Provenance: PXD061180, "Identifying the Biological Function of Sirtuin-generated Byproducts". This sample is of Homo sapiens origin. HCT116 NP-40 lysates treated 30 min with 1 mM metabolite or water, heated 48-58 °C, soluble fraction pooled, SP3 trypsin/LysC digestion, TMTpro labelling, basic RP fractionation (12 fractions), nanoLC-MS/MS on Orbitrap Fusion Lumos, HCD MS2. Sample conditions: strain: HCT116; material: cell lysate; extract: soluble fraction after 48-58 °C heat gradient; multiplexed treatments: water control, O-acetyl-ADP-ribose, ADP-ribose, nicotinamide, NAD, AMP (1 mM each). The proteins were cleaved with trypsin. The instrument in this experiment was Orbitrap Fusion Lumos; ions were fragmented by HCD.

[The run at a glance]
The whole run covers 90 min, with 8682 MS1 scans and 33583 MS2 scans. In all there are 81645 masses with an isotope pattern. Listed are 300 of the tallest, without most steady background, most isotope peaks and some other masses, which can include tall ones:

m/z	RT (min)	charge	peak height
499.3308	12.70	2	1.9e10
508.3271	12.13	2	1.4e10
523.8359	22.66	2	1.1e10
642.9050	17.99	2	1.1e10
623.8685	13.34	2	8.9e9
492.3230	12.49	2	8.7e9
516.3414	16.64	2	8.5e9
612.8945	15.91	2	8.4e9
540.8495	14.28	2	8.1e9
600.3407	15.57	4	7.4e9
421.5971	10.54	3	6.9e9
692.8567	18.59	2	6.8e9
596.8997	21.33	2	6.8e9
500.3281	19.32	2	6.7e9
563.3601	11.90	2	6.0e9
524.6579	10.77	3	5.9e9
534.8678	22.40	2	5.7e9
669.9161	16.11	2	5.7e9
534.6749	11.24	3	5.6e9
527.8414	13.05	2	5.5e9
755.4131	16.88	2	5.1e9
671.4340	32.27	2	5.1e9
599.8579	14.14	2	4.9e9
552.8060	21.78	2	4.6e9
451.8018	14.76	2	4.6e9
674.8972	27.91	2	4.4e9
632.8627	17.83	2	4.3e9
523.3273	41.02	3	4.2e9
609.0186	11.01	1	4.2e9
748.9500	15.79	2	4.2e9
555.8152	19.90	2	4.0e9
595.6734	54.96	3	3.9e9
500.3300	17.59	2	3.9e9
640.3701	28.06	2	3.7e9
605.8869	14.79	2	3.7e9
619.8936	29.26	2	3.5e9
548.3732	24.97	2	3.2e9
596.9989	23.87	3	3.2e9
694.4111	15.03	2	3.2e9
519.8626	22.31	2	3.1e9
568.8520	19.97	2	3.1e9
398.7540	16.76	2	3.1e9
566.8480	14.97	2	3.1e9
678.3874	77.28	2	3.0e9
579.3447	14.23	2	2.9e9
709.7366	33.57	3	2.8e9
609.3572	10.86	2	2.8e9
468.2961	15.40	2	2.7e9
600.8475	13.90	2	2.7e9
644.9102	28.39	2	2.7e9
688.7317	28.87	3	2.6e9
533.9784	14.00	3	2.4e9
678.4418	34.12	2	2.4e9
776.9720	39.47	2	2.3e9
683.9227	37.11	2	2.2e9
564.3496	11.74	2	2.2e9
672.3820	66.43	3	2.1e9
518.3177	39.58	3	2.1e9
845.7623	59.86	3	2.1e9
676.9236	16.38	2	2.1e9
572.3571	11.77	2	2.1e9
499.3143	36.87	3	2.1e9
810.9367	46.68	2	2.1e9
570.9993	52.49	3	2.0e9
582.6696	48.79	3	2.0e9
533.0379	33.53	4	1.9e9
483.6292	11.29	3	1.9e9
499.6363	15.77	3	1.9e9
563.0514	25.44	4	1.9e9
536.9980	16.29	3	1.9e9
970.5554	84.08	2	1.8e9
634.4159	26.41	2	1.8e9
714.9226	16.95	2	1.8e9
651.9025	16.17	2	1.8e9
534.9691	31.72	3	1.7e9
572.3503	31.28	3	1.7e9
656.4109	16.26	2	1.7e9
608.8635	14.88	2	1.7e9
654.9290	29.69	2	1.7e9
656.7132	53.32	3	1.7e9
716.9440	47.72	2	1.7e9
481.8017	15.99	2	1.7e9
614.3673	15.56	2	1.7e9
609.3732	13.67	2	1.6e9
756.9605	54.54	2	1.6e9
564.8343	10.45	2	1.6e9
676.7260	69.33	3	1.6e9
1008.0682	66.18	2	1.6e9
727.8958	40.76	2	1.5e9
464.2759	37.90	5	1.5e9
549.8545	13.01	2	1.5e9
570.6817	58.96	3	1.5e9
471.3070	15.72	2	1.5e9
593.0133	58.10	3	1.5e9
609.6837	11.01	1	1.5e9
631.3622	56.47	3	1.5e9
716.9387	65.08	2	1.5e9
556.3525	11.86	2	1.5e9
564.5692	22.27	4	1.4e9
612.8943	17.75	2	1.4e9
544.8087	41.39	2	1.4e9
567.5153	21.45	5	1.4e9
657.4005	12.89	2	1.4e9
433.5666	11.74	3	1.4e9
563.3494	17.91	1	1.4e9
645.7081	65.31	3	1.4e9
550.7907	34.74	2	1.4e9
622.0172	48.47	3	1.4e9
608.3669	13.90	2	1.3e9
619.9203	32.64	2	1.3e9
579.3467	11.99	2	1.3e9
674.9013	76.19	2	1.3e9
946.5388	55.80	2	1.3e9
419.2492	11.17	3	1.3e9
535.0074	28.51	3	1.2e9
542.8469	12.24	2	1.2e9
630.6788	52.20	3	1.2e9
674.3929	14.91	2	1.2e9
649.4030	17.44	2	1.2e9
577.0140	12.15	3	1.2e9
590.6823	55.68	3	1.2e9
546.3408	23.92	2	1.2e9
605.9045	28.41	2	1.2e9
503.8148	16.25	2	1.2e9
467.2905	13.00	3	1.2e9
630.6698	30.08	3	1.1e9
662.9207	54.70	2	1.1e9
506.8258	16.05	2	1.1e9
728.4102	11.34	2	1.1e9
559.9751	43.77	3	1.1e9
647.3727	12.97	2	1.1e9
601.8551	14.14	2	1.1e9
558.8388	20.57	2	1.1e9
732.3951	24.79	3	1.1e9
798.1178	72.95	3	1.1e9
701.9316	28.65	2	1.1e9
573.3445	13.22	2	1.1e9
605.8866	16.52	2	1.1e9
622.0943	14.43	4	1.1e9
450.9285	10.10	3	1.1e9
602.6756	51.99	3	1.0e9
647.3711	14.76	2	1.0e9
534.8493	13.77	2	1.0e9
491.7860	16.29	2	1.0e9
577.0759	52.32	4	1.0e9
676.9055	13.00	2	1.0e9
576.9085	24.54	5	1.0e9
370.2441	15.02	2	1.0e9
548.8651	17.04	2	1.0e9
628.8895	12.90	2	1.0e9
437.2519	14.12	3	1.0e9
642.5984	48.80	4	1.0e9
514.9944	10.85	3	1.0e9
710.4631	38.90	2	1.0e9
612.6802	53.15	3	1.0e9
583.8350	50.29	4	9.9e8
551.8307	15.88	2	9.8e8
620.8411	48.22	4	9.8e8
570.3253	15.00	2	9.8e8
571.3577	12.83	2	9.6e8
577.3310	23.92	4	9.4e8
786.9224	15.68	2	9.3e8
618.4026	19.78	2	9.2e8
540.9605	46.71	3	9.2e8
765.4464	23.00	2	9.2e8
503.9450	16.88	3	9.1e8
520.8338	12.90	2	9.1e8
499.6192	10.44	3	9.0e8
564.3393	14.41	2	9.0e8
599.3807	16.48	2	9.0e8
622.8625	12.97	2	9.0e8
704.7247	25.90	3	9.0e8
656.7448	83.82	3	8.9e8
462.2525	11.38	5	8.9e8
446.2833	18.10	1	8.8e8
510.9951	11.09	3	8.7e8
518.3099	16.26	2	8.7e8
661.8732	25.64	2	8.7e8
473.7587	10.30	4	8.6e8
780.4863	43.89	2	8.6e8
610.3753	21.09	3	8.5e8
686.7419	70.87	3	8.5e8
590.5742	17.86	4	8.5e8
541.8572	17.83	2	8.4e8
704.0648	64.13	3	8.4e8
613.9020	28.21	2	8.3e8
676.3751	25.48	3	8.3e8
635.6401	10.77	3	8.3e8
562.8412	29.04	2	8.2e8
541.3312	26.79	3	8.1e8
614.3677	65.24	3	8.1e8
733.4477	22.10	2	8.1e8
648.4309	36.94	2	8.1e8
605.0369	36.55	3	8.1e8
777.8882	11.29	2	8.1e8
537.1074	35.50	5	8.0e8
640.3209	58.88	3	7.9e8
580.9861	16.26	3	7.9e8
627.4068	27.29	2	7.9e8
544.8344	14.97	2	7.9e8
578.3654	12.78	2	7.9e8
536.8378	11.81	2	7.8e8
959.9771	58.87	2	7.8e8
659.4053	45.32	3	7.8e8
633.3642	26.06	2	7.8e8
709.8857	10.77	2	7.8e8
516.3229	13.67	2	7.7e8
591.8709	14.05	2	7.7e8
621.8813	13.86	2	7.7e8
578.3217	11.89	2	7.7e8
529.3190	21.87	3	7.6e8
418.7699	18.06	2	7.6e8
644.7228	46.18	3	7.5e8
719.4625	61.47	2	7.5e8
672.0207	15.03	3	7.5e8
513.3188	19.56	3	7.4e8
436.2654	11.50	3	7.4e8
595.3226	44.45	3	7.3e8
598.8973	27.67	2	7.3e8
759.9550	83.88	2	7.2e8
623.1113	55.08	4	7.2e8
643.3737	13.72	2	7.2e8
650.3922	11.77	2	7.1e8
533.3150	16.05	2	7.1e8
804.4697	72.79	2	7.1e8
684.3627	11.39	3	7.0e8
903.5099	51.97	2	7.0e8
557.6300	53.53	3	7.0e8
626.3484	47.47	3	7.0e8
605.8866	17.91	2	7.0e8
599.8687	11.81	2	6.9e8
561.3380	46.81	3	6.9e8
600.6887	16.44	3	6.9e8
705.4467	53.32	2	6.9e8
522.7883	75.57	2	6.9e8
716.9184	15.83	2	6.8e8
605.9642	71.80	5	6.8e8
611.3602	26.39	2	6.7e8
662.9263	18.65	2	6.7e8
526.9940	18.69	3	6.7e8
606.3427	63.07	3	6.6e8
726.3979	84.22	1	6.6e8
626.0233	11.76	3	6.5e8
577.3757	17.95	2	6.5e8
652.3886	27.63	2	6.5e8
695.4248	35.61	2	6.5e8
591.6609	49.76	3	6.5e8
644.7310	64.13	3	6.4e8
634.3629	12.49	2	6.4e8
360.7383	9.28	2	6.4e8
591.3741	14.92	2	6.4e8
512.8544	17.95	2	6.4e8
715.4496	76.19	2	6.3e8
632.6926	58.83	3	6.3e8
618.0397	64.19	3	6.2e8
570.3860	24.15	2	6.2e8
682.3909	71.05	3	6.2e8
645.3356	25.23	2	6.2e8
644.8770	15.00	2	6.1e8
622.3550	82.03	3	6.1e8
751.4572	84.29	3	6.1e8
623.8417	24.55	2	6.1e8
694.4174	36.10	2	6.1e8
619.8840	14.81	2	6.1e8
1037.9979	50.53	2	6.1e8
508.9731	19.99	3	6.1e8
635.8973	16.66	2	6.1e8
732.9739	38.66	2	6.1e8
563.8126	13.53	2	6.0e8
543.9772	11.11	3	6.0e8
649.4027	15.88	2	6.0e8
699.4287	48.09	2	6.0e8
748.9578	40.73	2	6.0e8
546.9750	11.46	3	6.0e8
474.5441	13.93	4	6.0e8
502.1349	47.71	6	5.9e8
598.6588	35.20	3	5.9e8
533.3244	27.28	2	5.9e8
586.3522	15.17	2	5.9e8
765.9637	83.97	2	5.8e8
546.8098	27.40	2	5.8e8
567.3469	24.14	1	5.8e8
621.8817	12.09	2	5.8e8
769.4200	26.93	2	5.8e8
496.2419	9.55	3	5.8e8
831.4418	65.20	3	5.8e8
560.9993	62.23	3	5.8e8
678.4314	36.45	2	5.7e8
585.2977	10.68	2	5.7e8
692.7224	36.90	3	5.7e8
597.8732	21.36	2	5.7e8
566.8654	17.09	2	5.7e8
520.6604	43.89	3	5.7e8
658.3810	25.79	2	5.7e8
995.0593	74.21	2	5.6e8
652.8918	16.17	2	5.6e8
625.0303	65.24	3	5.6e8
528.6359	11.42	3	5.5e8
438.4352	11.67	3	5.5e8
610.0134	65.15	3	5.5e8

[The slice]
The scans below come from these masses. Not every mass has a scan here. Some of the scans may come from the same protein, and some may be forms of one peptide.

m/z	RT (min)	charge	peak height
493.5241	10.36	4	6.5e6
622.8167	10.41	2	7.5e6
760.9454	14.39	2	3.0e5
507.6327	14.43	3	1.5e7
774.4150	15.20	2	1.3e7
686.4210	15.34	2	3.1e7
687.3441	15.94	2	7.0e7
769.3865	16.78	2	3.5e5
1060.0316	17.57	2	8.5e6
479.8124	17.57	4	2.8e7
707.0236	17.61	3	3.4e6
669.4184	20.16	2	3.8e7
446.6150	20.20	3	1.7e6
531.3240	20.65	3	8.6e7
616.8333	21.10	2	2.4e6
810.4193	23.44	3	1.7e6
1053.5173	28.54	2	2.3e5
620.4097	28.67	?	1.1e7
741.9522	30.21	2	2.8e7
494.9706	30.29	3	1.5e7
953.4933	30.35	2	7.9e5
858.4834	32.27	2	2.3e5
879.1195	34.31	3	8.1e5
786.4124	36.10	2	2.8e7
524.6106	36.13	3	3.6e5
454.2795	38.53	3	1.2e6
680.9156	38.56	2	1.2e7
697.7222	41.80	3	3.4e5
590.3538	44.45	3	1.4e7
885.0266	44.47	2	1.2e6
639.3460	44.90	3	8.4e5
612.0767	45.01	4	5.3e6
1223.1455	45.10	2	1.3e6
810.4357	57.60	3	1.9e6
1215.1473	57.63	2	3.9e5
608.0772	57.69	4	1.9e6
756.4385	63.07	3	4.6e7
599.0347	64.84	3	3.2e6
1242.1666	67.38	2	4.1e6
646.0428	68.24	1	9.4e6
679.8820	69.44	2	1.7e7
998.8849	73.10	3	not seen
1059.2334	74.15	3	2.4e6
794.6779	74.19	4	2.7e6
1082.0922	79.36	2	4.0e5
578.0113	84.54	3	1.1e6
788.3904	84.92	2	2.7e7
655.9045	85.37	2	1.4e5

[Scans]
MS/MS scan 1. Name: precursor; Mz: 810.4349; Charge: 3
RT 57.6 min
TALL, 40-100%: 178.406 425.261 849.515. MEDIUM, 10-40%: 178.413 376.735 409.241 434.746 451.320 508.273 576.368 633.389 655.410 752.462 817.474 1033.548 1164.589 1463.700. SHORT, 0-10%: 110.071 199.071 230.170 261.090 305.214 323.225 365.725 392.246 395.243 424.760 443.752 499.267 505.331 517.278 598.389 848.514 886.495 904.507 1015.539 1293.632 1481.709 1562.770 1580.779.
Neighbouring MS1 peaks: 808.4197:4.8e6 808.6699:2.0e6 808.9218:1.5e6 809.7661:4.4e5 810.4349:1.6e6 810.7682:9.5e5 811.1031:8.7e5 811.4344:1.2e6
Identified fragments: 261.090 = int(EM), 305.214 = tag ion, 376.735 = y4 2+, 392.246 = b1, 425.261 = y5 2+, 451.320 = y1, 505.331 = b2, 576.368 = b3, 598.389 = y2, 633.389 = b4, 655.410 = y3, 752.462 = y4, 817.474 = b6, 849.515 = y5, 886.495 = b7-H2O, 904.507 = b7, 1015.539 = b8-H2O, 1033.548 = b8, 1164.589 = b9, 1293.632 = b10, 1463.700 = b12-H2O, 1481.709 = b12, 1562.770 = b13-H2O, 1580.779 = b13
Peptide call: (tmtpro)-SLAGPSSEMETSVPPGFK(tmtpro) - 99%
Protein: Nuclear protein localization protein 4 homolog (NPLOC4, Q8TAT6)

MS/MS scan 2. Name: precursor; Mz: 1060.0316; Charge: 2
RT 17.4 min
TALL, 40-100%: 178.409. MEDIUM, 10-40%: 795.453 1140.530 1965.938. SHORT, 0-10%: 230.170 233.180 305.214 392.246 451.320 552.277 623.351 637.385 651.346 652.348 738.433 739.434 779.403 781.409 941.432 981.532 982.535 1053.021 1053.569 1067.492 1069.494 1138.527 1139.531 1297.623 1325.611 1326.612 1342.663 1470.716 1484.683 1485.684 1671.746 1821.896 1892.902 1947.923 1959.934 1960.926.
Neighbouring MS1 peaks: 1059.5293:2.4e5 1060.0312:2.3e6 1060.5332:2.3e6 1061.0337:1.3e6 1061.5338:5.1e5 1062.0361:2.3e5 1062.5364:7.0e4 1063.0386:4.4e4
Identified fragments: 305.214 = tag ion, 392.246 = b1, 451.320 = y1, 552.277 = b2, 623.351 = a3, 637.385 = y3, 651.346 = b3, 738.433 = y4, 779.403 = b4, 795.453 = y5, 981.532 = y6, 1067.492 = b6, 1138.527 = b7
Peptide call: (tmtpro)-SC(cam)VQC(cam)QAWGTGEK(tmtpro) - 99%
Protein: Integrin beta-4 (ITGB4, P16144)

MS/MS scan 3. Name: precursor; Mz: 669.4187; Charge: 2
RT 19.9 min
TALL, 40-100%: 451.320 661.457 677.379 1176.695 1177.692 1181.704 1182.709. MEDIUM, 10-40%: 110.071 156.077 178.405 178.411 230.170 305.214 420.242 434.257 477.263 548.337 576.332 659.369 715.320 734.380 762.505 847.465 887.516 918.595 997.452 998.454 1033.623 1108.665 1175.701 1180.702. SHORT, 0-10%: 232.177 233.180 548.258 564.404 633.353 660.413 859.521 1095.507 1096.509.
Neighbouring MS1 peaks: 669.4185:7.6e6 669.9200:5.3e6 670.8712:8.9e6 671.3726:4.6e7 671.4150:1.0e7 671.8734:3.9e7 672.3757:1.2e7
Identified fragments: 305.214 = tag ion, 420.242 = b1, 451.320 = y1, 477.263 = b2, 548.337 = a3, 564.404 = y2, 576.332 = b3, 659.369 = b4-H2O, 660.413 = parent-H2O 2+, 661.457 = y3, 677.379 = b4, 762.505 = y4, 859.521 = a6, 887.516 = b6, 918.595 = y6
Peptide call: (tmtpro)-DGVTPIK(tmtpro) - 99%
Protein: Caspase-7 (CASP7, P55210)

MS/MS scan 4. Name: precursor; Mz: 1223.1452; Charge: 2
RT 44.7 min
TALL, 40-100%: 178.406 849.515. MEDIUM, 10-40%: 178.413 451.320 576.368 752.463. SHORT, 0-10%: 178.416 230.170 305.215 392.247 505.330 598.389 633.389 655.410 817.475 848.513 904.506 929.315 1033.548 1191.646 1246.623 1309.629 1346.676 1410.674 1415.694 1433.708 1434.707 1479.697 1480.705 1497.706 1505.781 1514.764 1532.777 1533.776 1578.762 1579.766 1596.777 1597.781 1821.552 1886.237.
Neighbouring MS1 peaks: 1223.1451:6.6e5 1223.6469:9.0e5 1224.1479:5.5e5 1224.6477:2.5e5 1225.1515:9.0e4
Against scan 1, the neutral mass is about 15.99 Da heavier. Shared peaks include scan 1's b6, b7, b8, y1, y2, y3, y4 and y5. Shifted by that mass: that scan's b10 to 1309.629, b12 to 1497.706, b13 to 1596.777.
Identified fragments: 305.215 = tag ion, 392.247 = b1, 451.320 = y1, 505.330 = b2, 576.368 = b3, 598.389 = y2, 633.389 = b4, 655.410 = y3, 752.463 = y4, 817.475 = b6, 849.515 = y5, 904.506 = b7, 1033.548 = b8, 1309.629 = b10, 1346.676 = b11-CH4SO, 1410.674 = b11, 1433.708 = b12-CH4SO, 1434.707 = b12-CH4SO M+1, 1479.697 = b12-H2O, 1480.705 = b12-H2O M+1, 1497.706 = b12, 1532.777 = b13-CH4SO, 1533.776 = b13-CH4SO M+1, 1578.762 = b13-H2O, 1596.777 = b13, 1597.781 = b13 M+1
Peptide call: (tmtpro)-SLAGPSSEM(ox)ETSVPPGFK(tmtpro) - 99%
Protein: Nuclear protein localization protein 4 homolog (NPLOC4, Q8TAT6)

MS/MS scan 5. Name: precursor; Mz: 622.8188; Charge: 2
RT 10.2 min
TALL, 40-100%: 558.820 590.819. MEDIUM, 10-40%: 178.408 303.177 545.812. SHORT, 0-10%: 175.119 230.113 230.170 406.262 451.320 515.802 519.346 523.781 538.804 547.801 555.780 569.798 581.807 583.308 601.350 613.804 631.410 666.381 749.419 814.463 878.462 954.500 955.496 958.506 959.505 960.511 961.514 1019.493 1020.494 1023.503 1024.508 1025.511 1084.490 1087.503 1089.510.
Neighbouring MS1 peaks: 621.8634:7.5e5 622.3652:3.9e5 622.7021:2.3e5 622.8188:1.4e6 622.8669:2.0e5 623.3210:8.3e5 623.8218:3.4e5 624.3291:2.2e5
Identified fragments: 175.119 = y1, 303.177 = y2, 406.262 = b1, 519.346 = b2, 590.819 = parent-CH4SO 2+, 666.381 = b3, 749.419 = b4-CH4SO, 878.462 = b5-CH4SO
Peptide call: (tmtpro)-TLM(ox)M(ox)EQR - 90%
Protein: Solute carrier family 12 member 6 (SLC12A6, Q9UHW9) (or a close relative)

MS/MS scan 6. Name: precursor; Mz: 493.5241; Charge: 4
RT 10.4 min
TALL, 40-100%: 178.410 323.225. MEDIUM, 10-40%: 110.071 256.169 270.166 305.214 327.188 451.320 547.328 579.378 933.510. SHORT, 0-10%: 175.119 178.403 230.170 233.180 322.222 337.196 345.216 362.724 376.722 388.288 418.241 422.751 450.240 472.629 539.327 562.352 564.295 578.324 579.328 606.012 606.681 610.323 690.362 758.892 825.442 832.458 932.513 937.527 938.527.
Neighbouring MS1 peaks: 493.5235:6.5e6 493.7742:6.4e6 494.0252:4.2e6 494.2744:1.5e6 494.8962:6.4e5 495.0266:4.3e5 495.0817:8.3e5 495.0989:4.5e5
Identified fragments: 110.071 = imm H, 270.166 = b2 2+, 305.214 = tag ion, 327.188 = b3 2+, 376.722 = b4 2+, 422.751 = y4 2+, 450.240 = b5 2+, 451.320 = y1, 539.327 = b2, 562.352 = y2-NH3, 564.295 = b7 2+, 578.324 = y7-CH4SO 2+, 579.378 = y2, 610.323 = y7 2+
Peptide call: (tmtpro)-PHNVM(ox)IDHQQK(tmtpro) - 99%
Protein: Casein kinase II subunit alpha' (CSNK2A2, P19784)

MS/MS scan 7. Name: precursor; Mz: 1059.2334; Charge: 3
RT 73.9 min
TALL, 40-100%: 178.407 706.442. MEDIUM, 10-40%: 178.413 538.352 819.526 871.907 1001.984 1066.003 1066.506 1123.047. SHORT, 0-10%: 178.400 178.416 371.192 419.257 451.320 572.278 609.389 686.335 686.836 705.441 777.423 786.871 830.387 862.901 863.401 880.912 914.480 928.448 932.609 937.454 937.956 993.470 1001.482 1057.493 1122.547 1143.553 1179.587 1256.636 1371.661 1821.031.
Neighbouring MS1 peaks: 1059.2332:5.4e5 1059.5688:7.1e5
Identified fragments: 371.192 = int(IQE), 419.257 = b1, 451.320 = y1, 538.352 = y2, 572.278 = b8 2+, 609.389 = y3, 686.335 = b10 2+, 686.836 = b10 2+ M+1, 706.442 = y4, 777.423 = b5, 786.871 = b12 2+, 819.526 = y5, 830.387 = b13 2+, 871.907 = b14-H2O 2+, 880.912 = b14 2+, 914.480 = b6, 928.448 = b15-H2O 2+, 932.609 = y6, 937.454 = b15 2+, 937.956 = b15 2+ M+1, 1001.482 = b16 2+, 1001.984 = b16 2+ M+1, 1057.493 = b17-NH3 2+, 1066.003 = b17 2+, 1066.506 = b17 2+ M+1, 1122.547 = b18 2+, 1123.047 = b18 2+ M+1, 1143.553 = b8, 1256.636 = b9, 1371.661 = b10
Peptide call: (tmtpro)-NGPGFHNDIDSNSTIQEILIPASK(tmtpro) - 99%
Protein: Far upstream element-binding protein 3 (FUBP3, Q96I24)

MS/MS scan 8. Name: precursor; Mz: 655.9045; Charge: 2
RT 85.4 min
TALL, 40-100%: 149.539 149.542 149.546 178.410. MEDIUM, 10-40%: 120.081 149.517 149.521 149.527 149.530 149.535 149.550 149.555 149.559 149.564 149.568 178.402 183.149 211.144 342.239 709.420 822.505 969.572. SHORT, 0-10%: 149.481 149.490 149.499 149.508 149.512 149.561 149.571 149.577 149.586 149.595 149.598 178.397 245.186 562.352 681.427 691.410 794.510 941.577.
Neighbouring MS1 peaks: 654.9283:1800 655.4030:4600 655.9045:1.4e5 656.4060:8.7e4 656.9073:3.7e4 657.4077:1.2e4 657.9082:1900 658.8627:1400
Identified fragments: 120.081 = imm F, 245.186 = y2, 342.239 = y3, 562.352 = b3, 681.427 = a4, 691.410 = b4-H2O, 709.420 = b4, 794.510 = a5, 822.505 = b5, 941.577 = a6, 969.572 = b6
Peptide call: (tmtpro)-GLSFLFPLL - 80%
Protein: Eukaryotic translation initiation factor 4 gamma 2 (EIF4G2, P78344), if the peptide is right

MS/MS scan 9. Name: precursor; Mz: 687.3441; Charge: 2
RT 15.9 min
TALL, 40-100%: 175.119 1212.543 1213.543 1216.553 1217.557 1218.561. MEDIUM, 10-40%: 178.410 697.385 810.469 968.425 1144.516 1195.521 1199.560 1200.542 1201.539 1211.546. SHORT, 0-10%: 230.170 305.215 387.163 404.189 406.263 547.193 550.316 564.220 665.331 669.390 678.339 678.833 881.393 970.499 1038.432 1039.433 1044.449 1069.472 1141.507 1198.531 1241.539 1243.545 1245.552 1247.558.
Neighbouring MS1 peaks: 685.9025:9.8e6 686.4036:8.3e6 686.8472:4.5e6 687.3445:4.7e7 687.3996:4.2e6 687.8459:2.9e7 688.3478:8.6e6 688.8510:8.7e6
Identified fragments: 175.119 = y1, 305.215 = tag ion, 387.163 = y3-NH3, 404.189 = y3, 406.263 = b1, 547.193 = y4-NH3, 550.316 = b3, 564.220 = y4, 669.390 = a4, 678.339 = parent-H2O 2+, 678.833 = parent-NH3 2+, 697.385 = b4, 810.469 = b5, 881.393 = y7, 968.425 = y8, 970.499 = b6, 1199.560 = b8
Peptide call: (tmtpro)-TSGFLC(cam)NDR - 99%
Protein: Integrin beta-4 (ITGB4, P16144)

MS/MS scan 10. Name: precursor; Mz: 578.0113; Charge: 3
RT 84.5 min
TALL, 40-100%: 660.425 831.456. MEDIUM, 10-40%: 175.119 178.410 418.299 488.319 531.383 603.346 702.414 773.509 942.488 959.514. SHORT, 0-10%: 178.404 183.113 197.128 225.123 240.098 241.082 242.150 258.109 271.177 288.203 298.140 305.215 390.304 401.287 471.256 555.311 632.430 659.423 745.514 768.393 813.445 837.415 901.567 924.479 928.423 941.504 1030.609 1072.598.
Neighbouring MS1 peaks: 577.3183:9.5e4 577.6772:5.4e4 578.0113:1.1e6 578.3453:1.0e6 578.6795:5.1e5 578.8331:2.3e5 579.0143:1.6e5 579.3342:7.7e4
Identified fragments: 175.119 = y1, 240.098 = int(QE-H2O), 242.150 = int(LQ), 258.109 = int(QE), 271.177 = y2-NH3, 288.203 = y2, 305.215 = tag ion, 390.304 = a1, 401.287 = y3, 418.299 = b1, 471.256 = y8-H2O 2+, 488.319 = y4, 531.383 = b2, 603.346 = y5, 632.430 = a3, 660.425 = b3, 702.414 = y6, 745.514 = a4, 773.509 = b4, 813.445 = y7-H2O, 831.456 = y7, 901.567 = b5, 941.504 = y8-H2O, 942.488 = y8-NH3, 959.514 = y8, 1030.609 = b6, 1072.598 = y9
Peptide call: (tmtpro)-LLELQEVDSLLR - 99%
Protein: Integrin beta-4 (ITGB4, P16144)

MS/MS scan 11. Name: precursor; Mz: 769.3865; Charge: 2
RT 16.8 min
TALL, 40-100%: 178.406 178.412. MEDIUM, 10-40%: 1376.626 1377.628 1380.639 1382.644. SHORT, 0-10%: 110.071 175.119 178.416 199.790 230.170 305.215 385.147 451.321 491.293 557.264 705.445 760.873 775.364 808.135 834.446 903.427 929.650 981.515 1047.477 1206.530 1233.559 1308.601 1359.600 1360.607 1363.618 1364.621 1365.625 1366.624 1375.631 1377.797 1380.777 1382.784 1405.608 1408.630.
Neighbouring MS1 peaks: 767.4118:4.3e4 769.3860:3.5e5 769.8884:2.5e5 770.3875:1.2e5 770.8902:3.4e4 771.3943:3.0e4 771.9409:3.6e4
Identified fragments: 110.071 = imm H, 175.119 = y1, 305.215 = tag ion, 491.293 = b1, 557.264 = y4, 760.873 = parent-NH3 2+, 775.364 = y6, 834.446 = b5, 903.427 = y7, 981.515 = b6, 1047.477 = y9
Peptide call: (tmtpro)-WGSQAFHNMR - 90%
Protein: Cytoplasmic aconitate hydratase (ACO1, P21399)

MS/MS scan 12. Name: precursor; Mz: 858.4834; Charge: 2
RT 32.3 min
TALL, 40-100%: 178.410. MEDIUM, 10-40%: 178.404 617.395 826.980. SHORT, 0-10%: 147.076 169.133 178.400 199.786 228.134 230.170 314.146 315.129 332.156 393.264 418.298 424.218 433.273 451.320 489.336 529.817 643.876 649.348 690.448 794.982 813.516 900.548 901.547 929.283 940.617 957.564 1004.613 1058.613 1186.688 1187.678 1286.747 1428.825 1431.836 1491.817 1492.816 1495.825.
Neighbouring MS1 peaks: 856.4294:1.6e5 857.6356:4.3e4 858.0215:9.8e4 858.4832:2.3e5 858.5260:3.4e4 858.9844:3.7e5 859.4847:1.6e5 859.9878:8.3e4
Identified fragments: 147.076 = y1, 314.146 = y3-H2O, 315.129 = y3-NH3, 332.156 = y3, 418.298 = b1, 489.336 = b2, 617.395 = b3, 813.516 = b5, 900.548 = b6, 901.547 = b6 M+1, 957.564 = b7, 1058.613 = b8
Peptide call: (tmtpro)-LAQPVSGTQVVQGQ - 99%
Protein: Nuclear transcription factor Y subunit gamma (NFYC, Q13952)

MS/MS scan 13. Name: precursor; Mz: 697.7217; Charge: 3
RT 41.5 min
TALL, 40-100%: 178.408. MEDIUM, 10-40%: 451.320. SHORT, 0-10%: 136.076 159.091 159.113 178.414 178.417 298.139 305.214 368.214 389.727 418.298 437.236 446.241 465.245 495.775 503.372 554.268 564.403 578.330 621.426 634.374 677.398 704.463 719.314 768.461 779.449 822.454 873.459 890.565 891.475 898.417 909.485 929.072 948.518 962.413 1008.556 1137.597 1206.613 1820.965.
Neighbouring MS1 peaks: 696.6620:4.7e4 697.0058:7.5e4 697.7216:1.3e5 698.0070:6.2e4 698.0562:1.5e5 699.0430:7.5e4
Identified fragments: 305.214 = tag ion, 418.298 = b1, 451.320 = y1, 564.403 = y2, 621.426 = y3, 634.374 = b3, 704.463 = y4-CH4SO, 768.461 = y4, 822.454 = b5, 890.565 = y6-CH4SO, 891.475 = b6-H2O, 909.485 = b6, 1008.556 = b7, 1137.597 = b8, 1206.613 = b9-H2O
Peptide call: (tmtpro)-ISETSSVESVM(ox)GIK(tmtpro) - 99%
Protein: Homeobox protein TGIF1 (TGIF1, Q15583)

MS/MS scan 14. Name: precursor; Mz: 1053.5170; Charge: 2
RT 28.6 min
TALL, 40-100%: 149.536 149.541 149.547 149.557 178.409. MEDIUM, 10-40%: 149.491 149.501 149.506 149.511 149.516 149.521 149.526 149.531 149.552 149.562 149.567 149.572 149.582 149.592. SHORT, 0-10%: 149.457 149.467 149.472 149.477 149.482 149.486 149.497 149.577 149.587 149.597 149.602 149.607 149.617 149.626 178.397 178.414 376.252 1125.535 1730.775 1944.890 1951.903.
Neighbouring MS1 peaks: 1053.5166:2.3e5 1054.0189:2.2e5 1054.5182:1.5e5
Identified fragments: 376.252 = b1, 1125.535 = y10, 1730.775 = y16
Peptide call: (tmtpro)-AYGAQGEGPYSSLVSC(cam)R - 60%
Protein: Integrin beta-4 (ITGB4, P16144), if the peptide is right

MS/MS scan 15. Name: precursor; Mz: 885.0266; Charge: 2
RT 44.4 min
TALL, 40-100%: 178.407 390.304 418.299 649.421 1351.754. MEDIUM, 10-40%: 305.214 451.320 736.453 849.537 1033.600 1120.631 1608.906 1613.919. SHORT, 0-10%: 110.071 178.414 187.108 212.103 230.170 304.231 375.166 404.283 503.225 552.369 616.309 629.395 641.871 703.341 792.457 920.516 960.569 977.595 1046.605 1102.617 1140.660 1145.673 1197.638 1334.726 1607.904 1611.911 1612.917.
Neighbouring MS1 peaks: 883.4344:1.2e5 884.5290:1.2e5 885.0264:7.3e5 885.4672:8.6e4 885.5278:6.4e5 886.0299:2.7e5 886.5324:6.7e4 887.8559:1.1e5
Identified fragments: 212.103 = int(PN), 305.214 = tag ion, 375.166 = int(PNY), 390.304 = a1, 418.299 = b1, 451.320 = y1, 503.225 = int(PNYQ), 552.369 = y2, 616.309 = int(PNYQL), 629.395 = b3, 649.421 = y3, 703.341 = int(PNYQLS), 736.453 = y4, 792.457 = b4, 849.537 = y5, 920.516 = b5, 960.569 = y6-NH3, 977.595 = y6, 1033.600 = b6, 1102.617 = b7-H2O, 1120.631 = b7, 1140.660 = y7, 1334.726 = y9-NH3, 1351.754 = y9
Peptide call: (tmtpro)-IPNYQLSPTK(tmtpro) - 99%
Protein: Nibrin (NBN, O60934)

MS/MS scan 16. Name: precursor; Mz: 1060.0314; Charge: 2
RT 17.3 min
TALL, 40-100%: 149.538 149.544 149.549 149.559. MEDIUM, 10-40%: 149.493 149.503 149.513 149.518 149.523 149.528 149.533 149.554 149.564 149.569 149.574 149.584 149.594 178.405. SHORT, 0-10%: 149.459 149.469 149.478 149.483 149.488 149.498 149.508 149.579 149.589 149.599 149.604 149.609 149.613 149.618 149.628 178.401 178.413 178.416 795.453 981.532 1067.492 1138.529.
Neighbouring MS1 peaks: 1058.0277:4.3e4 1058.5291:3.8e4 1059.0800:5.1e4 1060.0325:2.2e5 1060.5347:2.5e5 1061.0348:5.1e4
Same precursor as scan 2 and at about the same time. Shared peaks include that scan's b6, b7, y5 and y6.
Identified fragments: 795.453 = y5, 981.532 = y6, 1067.492 = b6, 1138.529 = b7
Peptide call: (tmtpro)-SC(cam)VQC(cam)QAWGTGEK(tmtpro) - 90%
Protein: Integrin beta-4 (ITGB4, P16144)

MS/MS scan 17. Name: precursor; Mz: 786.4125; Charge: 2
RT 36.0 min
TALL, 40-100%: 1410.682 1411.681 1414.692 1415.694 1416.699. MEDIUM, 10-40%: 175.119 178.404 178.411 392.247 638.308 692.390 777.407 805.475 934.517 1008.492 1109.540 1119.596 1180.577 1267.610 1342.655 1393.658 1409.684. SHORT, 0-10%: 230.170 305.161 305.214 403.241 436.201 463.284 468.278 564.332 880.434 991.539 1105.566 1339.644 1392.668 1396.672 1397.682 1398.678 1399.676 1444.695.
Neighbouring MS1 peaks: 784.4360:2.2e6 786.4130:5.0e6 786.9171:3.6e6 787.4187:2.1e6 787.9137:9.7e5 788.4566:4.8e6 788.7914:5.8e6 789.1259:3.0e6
Identified fragments: 175.119 = y1, 305.161 = y2-NH3, 305.214 = tag ion, 392.247 = b1, 436.201 = y3-NH3, 463.284 = b2, 564.332 = b3, 638.308 = y5, 692.390 = b5, 777.407 = parent-H2O 2+, 805.475 = b6, 880.434 = y7, 934.517 = b7, 991.539 = b8, 1008.492 = y9, 1109.540 = y10, 1119.596 = b9, 1180.577 = y11
Peptide call: (tmtpro)-SATGALEGQMFR - 99%
Protein: Procathepsin L (CTSL, P07711) (or a close relative)

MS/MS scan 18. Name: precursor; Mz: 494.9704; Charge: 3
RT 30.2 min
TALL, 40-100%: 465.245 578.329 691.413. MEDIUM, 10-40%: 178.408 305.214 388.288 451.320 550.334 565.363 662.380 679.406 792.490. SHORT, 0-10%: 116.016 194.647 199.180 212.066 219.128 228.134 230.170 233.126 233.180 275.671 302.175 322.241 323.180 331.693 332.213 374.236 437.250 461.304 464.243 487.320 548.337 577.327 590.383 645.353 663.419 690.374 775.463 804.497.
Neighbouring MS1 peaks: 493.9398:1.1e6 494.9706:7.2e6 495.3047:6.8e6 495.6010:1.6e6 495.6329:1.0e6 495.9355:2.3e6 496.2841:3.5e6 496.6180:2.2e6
Identified fragments: 228.134 = int(IN), 305.214 = tag ion, 331.693 = y3-NH3 2+, 437.250 = a1, 451.320 = y1, 465.245 = b1, 548.337 = y2-NH3, 550.334 = a2, 565.363 = y2, 578.329 = b2, 662.380 = y3-NH3, 663.419 = a3, 679.406 = y3, 691.413 = b3, 775.463 = y4-NH3, 792.490 = y4, 804.497 = b4
Peptide call: (tmtpro)-C(cam)IIINNK(tmtpro) - 99%
Protein: Caspase-7 (CASP7, P55210) (or a close relative)

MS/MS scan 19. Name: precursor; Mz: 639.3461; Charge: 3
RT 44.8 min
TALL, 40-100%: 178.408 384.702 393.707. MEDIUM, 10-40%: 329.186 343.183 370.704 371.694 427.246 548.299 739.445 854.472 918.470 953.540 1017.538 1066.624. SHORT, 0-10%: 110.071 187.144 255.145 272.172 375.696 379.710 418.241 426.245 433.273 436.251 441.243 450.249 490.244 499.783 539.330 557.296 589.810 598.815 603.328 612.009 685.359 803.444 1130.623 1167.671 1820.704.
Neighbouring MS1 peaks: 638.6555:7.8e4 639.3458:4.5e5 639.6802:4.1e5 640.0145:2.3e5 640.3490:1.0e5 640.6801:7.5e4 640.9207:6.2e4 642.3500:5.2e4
Identified fragments: 110.071 = imm H, 255.145 = y2-NH3, 272.172 = y2, 343.183 = b3 2+, 384.702 = b4-H2O 2+, 393.707 = b4 2+, 426.245 = y4-CH4SO, 433.273 = b1, 441.243 = b5-H2O 2+, 450.249 = b5 2+, 490.244 = y4, 499.783 = b6 2+, 539.330 = y5-CH4SO, 548.299 = b2, 557.296 = b7 2+, 598.815 = b8-H2O 2+, 603.328 = y5, 685.359 = b3, 739.445 = y7-CH4SO, 803.444 = y7, 854.472 = y8-CH4SO, 918.470 = y8, 953.540 = y9-CH4SO, 1017.538 = y9, 1066.624 = y10-CH4SO, 1130.623 = y10, 1167.671 = y11-CH4SO
Peptide call: (tmtpro)-QDHTIVDTVLM(ox)APR - 99%
Protein: Integrin beta-4 (ITGB4, P16144)

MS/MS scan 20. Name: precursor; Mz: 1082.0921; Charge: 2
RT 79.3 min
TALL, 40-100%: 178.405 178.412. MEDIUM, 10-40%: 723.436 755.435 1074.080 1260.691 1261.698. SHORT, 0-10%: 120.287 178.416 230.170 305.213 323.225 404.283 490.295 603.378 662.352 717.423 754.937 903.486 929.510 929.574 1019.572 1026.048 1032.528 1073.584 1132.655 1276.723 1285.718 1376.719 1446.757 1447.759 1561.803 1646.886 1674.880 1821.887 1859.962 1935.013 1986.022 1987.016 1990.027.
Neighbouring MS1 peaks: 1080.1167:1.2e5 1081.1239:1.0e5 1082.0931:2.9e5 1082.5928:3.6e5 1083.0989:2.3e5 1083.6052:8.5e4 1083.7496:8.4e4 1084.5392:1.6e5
Identified fragments: 305.213 = tag ion, 490.295 = b2, 603.378 = b3, 662.352 = y6, 717.423 = b4, 903.486 = b6, 1032.528 = b7, 1073.584 = parent-NH3 2+, 1074.080 = parent-NH3 2+ M+1, 1260.691 = y11, 1261.698 = y11 M+1, 1446.757 = y13, 1447.759 = y13 M+1
Peptide call: (tmtpro)-GQLNADEISLRPAQSFL - 85%
Protein: Eukaryotic translation initiation factor 4 gamma 2 (EIF4G2, P78344)

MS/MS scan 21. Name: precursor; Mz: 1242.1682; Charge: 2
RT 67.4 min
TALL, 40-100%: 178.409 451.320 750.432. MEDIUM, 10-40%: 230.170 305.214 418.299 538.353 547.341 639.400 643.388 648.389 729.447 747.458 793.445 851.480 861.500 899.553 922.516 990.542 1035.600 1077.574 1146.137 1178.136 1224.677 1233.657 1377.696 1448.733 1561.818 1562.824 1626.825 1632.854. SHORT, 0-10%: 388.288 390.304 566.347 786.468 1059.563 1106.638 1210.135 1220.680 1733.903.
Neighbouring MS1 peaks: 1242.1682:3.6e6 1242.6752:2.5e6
Identified fragments: 305.214 = tag ion, 390.304 = a1, 418.299 = b1, 451.320 = y1, 547.341 = b2, 566.347 = y2, 648.389 = b3, 729.447 = b4-H2O, 747.458 = b4, 750.432 = y4, 851.480 = y5, 861.500 = b5, 922.516 = y6, 990.542 = b6, 1035.600 = y7, 1059.563 = b7-H2O, 1077.574 = b7, 1106.638 = y8, 1220.680 = y9, 1233.657 = parent-NH3 2+, 1377.696 = b9, 1448.733 = b10, 1561.818 = b11, 1562.824 = b11 M+1, 1632.854 = b12, 1733.903 = b13
Peptide call: (tmtpro)-IETVNESWNALATPSDK(tmtpro) - 99%
Protein: Cytoplasmic aconitate hydratase (ACO1, P21399)

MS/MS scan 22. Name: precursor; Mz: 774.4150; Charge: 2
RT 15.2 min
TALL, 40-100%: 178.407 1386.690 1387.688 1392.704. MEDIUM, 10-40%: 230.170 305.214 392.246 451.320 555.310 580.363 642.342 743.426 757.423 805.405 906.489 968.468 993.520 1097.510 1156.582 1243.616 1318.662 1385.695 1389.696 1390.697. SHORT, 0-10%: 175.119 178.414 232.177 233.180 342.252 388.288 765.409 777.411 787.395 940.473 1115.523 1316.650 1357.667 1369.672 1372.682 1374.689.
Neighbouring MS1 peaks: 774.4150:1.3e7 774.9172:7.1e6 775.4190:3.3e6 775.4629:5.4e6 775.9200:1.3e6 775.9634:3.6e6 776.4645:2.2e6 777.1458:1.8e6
Identified fragments: 305.214 = tag ion, 392.246 = b1, 451.320 = y1, 555.310 = b2, 580.363 = y2, 642.342 = b3, 743.426 = y3, 765.409 = parent-H2O 2+, 777.411 = a4, 787.395 = b4-H2O, 805.405 = b4, 906.489 = y4, 940.473 = a5, 968.468 = b5, 993.520 = y5, 1097.510 = b6, 1156.582 = y6
Peptide call: (tmtpro)-SYSYYEK(tmtpro) - 99%
Protein: Integrin beta-4 (ITGB4, P16144)

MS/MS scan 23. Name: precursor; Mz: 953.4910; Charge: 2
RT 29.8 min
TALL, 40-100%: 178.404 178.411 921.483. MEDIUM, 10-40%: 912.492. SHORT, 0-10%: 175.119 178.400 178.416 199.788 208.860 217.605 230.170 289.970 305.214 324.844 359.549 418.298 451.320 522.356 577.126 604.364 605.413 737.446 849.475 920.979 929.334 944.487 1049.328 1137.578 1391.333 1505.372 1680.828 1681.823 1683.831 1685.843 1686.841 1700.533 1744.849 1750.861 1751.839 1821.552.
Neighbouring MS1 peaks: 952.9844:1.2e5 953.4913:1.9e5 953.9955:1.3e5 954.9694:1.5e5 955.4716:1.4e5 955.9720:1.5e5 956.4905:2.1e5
Identified fragments: no ion series assigned
Peptide call: unassigned

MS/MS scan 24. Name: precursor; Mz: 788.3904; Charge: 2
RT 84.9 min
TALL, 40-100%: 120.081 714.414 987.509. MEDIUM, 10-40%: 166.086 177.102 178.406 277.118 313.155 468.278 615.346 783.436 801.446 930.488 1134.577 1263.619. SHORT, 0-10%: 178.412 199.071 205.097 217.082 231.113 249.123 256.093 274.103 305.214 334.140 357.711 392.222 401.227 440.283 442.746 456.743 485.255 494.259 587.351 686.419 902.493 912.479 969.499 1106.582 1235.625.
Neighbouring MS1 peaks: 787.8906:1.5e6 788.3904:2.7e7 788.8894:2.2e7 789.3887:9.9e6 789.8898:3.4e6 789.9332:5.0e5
Identified fragments: 120.081 = imm F, 166.086 = y1, 177.102 = int(GF-CO), 199.071 = int(SE-H2O), 205.097 = int(GF), 217.082 = int(SE), 249.123 = int(FE-CO), 256.093 = int(SEG-H2O), 274.103 = int(SEG), 277.118 = int(FE), 305.214 = tag ion, 313.155 = y2, 334.140 = int(EGF), 440.283 = a1, 468.278 = b1, 587.351 = a2, 615.346 = b2, 686.419 = a3, 714.414 = b3, 783.436 = b4-H2O, 801.446 = b4, 902.493 = a5, 912.479 = b5-H2O, 930.488 = b5, 969.499 = b6-H2O, 987.509 = b6, 1106.582 = a7, 1134.577 = b7, 1235.625 = a8, 1263.619 = b8
Peptide call: (tmtpro)-YFVSEGFEFF - 99%
Protein: Aspartate aminotransferase, cytoplasmic (GOT1, P17174)

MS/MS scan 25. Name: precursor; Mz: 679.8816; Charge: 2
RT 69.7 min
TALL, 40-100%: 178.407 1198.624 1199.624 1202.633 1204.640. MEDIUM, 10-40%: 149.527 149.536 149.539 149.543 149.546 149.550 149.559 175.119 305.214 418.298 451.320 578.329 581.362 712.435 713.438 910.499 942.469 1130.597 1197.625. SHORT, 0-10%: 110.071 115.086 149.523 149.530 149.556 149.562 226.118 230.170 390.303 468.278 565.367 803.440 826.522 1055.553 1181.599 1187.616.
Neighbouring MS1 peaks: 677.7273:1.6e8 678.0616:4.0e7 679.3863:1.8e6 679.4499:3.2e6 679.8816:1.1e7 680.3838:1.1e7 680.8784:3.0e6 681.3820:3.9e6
Identified fragments: 175.119 = y1, 305.214 = tag ion, 390.303 = a1, 418.298 = b1, 565.367 = b2, 712.435 = b3
Peptide call: (tmtpro)-LFFIQAC(cam)R - 90%
Protein: Caspase-7 (CASP7, P55210)

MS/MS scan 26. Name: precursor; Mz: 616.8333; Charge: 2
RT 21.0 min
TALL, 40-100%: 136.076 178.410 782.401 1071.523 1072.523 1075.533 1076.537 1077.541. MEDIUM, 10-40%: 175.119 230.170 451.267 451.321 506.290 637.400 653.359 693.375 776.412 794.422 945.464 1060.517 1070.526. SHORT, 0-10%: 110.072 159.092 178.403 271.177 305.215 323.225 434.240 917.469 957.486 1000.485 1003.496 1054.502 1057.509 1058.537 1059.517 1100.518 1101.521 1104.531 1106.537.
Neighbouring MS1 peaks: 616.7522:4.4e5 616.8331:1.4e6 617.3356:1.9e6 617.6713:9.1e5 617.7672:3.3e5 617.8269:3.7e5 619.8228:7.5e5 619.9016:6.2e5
Identified fragments: 136.076 = imm Y, 175.119 = y1, 271.177 = y2-NH3, 305.215 = tag ion, 434.240 = y3-NH3, 451.267 = y3, 506.290 = b2, 653.359 = b3, 782.401 = b4, 917.469 = a5, 945.464 = b5
Peptide call: (tmtpro)-SNFEYLR - 99%
Protein: CCR4-NOT transcription complex subunit 10 (CNOT10, Q9H9A5)

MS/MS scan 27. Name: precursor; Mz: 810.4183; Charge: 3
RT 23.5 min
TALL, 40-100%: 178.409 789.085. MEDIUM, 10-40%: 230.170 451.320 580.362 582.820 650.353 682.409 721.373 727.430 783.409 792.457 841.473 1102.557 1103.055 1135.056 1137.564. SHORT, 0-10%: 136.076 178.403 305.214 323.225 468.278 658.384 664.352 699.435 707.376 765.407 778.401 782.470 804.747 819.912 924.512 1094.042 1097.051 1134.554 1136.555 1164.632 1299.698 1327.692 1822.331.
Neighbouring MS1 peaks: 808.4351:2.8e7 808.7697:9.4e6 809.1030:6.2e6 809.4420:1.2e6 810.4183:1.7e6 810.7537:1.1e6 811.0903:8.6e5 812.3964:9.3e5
Identified fragments: 136.076 = imm Y, 305.214 = tag ion, 451.320 = y1, 580.362 = y2, 582.820 = b7 2+, 658.384 = b3-NH3, 664.352 = b8 2+, 721.373 = b9 2+, 727.430 = y3, 789.085 = parent-CH4SO 3+, 804.747 = parent-NH3 3+, 841.473 = y4, 924.512 = y5-CH4SO, 1102.557 = y6, 1164.632 = b7, 1299.698 = a8, 1327.692 = b8
Peptide call: (tmtpro)-DRVPTYQYNM(ox)NFEK(tmtpro) - 99%
Protein: Caspase-7 (CASP7, P55210)

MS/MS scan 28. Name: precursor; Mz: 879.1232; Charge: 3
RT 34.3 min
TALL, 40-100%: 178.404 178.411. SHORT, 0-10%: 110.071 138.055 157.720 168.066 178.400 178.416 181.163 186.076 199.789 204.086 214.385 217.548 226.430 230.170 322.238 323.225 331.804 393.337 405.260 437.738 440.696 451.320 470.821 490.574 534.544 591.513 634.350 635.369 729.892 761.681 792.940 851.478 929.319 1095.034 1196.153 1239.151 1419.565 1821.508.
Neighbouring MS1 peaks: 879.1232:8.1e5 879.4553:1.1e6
Identified fragments: no ion series assigned
Peptide call: not identified

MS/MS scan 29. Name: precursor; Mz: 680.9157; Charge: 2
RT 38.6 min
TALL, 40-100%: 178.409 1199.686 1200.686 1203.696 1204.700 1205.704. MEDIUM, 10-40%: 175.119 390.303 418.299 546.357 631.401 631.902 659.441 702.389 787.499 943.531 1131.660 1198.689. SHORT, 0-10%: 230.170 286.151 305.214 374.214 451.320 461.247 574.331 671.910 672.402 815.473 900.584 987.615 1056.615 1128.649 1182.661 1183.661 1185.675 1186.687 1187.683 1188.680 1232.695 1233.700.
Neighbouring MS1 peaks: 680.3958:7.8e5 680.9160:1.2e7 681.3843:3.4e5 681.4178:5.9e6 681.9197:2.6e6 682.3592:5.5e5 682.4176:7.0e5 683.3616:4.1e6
Identified fragments: 175.119 = y1, 286.151 = y2-NH3, 305.214 = tag ion, 374.214 = y3, 390.303 = a1, 418.299 = b1, 461.247 = y4, 546.357 = b2, 574.331 = y5, 659.441 = b3, 671.910 = parent-H2O 2+, 672.402 = parent-NH3 2+, 702.389 = y6, 787.499 = b4, 815.473 = y7, 900.584 = b5, 943.531 = y8, 987.615 = b6
Peptide call: (tmtpro)-LQIQLSAQR - 99%
Protein: Protein LRATD2 (LRATD2, Q96KN1)

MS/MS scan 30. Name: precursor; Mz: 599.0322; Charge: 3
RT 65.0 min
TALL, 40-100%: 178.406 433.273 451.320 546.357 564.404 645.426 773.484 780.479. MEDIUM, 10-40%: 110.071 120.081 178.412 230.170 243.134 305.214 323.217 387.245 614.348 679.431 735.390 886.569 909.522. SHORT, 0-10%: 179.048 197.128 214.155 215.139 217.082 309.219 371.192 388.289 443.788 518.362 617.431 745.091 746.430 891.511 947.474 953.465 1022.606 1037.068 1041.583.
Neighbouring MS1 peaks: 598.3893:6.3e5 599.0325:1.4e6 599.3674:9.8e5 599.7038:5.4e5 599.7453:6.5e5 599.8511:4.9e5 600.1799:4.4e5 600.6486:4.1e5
Identified fragments: 215.139 = int(LE-CO), 217.082 = int(TD), 243.134 = int(LE), 305.214 = tag ion, 371.192 = int(QLE), 433.273 = b1, 451.320 = y1, 518.362 = a2, 546.357 = b2, 564.404 = y2, 617.431 = a3, 645.426 = b3, 679.431 = y3, 773.484 = b4, 780.479 = y4, 886.569 = b5, 891.511 = y5-H2O, 909.522 = y5, 1022.606 = y6
Peptide call: (tmtpro)-QLVQLETDLK(tmtpro) - 99%
Protein: RUN and FYVE domain-containing protein 2 (RUFY2, Q8WXA3)

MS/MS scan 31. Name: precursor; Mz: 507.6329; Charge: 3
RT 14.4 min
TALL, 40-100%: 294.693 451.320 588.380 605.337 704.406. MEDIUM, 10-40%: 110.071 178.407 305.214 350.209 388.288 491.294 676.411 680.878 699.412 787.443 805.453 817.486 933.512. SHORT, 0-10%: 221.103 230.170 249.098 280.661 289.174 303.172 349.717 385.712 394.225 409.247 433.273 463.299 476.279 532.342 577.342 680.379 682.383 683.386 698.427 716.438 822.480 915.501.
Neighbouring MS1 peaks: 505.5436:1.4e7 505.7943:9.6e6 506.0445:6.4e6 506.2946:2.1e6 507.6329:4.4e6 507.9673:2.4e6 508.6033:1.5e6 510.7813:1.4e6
Identified fragments: 110.071 = imm H, 294.693 = y2 2+, 305.214 = tag ion, 350.209 = y3-NH3 2+, 409.247 = y4 2+, 451.320 = y1, 463.299 = a1, 491.294 = b1, 577.342 = a2, 588.380 = y2, 605.337 = b2, 676.411 = a3, 698.427 = y3-H2O, 699.412 = y3-NH3, 704.406 = b3, 716.438 = y3, 787.443 = b4-H2O, 805.453 = b4, 817.486 = y4, 915.501 = b5-H2O, 933.512 = b5
Peptide call: (tmtpro)-WNVTQHK(tmtpro) - 99%
Protein: Cytoplasmic aconitate hydratase (ACO1, P21399)

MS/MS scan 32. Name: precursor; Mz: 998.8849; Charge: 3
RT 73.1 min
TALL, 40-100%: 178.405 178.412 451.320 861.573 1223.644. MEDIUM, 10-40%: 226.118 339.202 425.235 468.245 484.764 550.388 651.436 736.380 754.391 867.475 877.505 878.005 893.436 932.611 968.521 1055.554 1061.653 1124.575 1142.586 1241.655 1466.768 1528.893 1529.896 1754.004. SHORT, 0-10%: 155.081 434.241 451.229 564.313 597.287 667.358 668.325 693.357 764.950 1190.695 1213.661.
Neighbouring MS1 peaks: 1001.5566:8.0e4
Identified fragments: 155.081 = int(PG), 226.118 = int(PQ), 339.202 = int(PQL), 451.229 = int(PGAPQ), 451.320 = y1, 468.245 = int(PQLE), 550.388 = y2, 564.313 = int(PGAPQL), 597.287 = int(PQLEE), 651.436 = y3, 667.358 = b4, 668.325 = int(PQLEEA), 736.380 = b5-H2O, 754.391 = b5, 764.950 = y11 2+, 861.573 = y5, 867.475 = b6, 877.505 = y14 2+, 878.005 = y14 2+ M+1, 932.611 = y6, 968.521 = b7, 1055.554 = b8, 1061.653 = y7, 1124.575 = b9-H2O, 1142.586 = b9, 1190.695 = y8, 1213.661 = a10, 1223.644 = b10-H2O, 1241.655 = b10, 1466.768 = b13, 1528.893 = y11, 1529.896 = y11 M+1, 1754.004 = y14
Peptide call: (tmtpro)-TSSSSLTSSVPGAPQLEEAPLTVK(tmtpro) - 99%
Protein: Segment polarity protein dishevelled homolog DVL-1 (DVL1, O14640)

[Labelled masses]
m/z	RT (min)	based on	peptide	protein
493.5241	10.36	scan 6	(tmtpro)-PHNVM(ox)IDHQQK(tmtpro)	CSNK2A2
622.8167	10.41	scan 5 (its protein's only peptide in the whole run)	(tmtpro)-TLM(ox)M(ox)EQR	SLC12A6 (or a close relative) (rests on one peptide)
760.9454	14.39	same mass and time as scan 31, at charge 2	(tmtpro)-WNVTQHK(tmtpro)	ACO1
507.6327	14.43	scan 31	(tmtpro)-WNVTQHK(tmtpro)	ACO1
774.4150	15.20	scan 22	(tmtpro)-SYSYYEK(tmtpro)	ITGB4
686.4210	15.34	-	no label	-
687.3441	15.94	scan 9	(tmtpro)-TSGFLC(cam)NDR	ITGB4
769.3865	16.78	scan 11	(tmtpro)-WGSQAFHNMR	ACO1
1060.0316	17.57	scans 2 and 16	(tmtpro)-SC(cam)VQC(cam)QAWGTGEK(tmtpro)	ITGB4
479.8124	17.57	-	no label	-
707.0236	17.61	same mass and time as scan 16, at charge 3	(tmtpro)-SC(cam)VQC(cam)QAWGTGEK(tmtpro)	ITGB4
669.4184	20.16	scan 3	(tmtpro)-DGVTPIK(tmtpro)	CASP7
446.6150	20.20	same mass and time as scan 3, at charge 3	(tmtpro)-DGVTPIK(tmtpro)	CASP7
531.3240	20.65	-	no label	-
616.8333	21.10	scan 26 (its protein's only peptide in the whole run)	(tmtpro)-SNFEYLR	CNOT10 (rests on one peptide)
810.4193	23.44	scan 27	(tmtpro)-DRVPTYQYNM(ox)NFEK(tmtpro)	CASP7
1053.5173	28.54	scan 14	(tmtpro)-AYGAQGEGPYSSLVSC(cam)R (uncertain)	ITGB4, if the peptide is right
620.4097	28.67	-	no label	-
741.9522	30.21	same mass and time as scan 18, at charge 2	(tmtpro)-C(cam)IIINNK(tmtpro)	CASP7 (or a close relative)
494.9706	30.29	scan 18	(tmtpro)-C(cam)IIINNK(tmtpro)	CASP7 (or a close relative)
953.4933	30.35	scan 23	no label	-
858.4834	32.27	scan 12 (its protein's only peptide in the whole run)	(tmtpro)-LAQPVSGTQVVQGQ	NFYC (rests on one peptide)
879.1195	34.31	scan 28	no label	-
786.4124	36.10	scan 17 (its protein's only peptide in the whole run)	(tmtpro)-SATGALEGQMFR	CTSL (or a close relative) (rests on one peptide)
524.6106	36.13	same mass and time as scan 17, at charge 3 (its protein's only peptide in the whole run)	(tmtpro)-SATGALEGQMFR	CTSL (or a close relative) (rests on one peptide)
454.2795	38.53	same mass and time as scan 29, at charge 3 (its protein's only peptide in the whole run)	(tmtpro)-LQIQLSAQR	LRATD2 (rests on one peptide)
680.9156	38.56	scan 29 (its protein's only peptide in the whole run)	(tmtpro)-LQIQLSAQR	LRATD2 (rests on one peptide)
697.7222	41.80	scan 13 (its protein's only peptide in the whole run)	(tmtpro)-ISETSSVESVM(ox)GIK(tmtpro)	TGIF1 (rests on one peptide)
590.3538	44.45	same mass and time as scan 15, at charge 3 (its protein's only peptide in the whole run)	(tmtpro)-IPNYQLSPTK(tmtpro)	NBN (rests on one peptide)
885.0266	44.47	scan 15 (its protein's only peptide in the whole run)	(tmtpro)-IPNYQLSPTK(tmtpro)	NBN (rests on one peptide)
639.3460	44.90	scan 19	(tmtpro)-QDHTIVDTVLM(ox)APR	ITGB4
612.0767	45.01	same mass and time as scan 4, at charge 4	(tmtpro)-SLAGPSSEM(ox)ETSVPPGFK(tmtpro)	NPLOC4
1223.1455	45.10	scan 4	(tmtpro)-SLAGPSSEM(ox)ETSVPPGFK(tmtpro)	NPLOC4
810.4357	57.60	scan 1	(tmtpro)-SLAGPSSEMETSVPPGFK(tmtpro)	NPLOC4
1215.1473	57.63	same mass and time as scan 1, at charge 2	(tmtpro)-SLAGPSSEMETSVPPGFK(tmtpro)	NPLOC4
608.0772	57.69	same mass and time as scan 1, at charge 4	(tmtpro)-SLAGPSSEMETSVPPGFK(tmtpro)	NPLOC4
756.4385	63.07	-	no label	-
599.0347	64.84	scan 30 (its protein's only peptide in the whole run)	(tmtpro)-QLVQLETDLK(tmtpro)	RUFY2 (rests on one peptide)
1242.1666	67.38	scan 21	(tmtpro)-IETVNESWNALATPSDK(tmtpro)	ACO1
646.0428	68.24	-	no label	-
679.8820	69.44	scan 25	(tmtpro)-LFFIQAC(cam)R	CASP7
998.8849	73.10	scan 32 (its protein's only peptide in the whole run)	(tmtpro)-TSSSSLTSSVPGAPQLEEAPLTVK(tmtpro)	DVL1 (rests on one peptide)
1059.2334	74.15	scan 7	(tmtpro)-NGPGFHNDIDSNSTIQEILIPASK(tmtpro)	FUBP3
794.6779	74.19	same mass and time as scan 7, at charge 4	(tmtpro)-NGPGFHNDIDSNSTIQEILIPASK(tmtpro)	FUBP3
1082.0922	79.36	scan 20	(tmtpro)-GQLNADEISLRPAQSFL	EIF4G2
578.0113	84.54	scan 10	(tmtpro)-LLELQEVDSLLR	ITGB4
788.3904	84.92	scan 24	(tmtpro)-YFVSEGFEFF	GOT1
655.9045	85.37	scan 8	(tmtpro)-GLSFLFPLL (uncertain)	EIF4G2, if the peptide is right

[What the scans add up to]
- Scans 2, 9, 10, 16, 19 and 22: 5 peptides of Integrin beta-4 (ITGB4, P16144). These scans cover residues 329-335, 546-554, 631-643, 879-892 and 1061-1072 of its 1822 residues. Scan 14 may belong here too.
- Scans 3, 18, 25 and 27: 4 peptides of Caspase-7 (CASP7, P55210). These scans cover residues 53-66, 70-76, 154-160 and 180-187 of its 303 residues. 1 of the peptides could also come from a close relative.
- Scans 11, 21 and 31: 3 peptides of Cytoplasmic aconitate hydratase (ACO1, P21399). These scans cover residues 66-72, 159-168 and 616-632 of its 889 residues.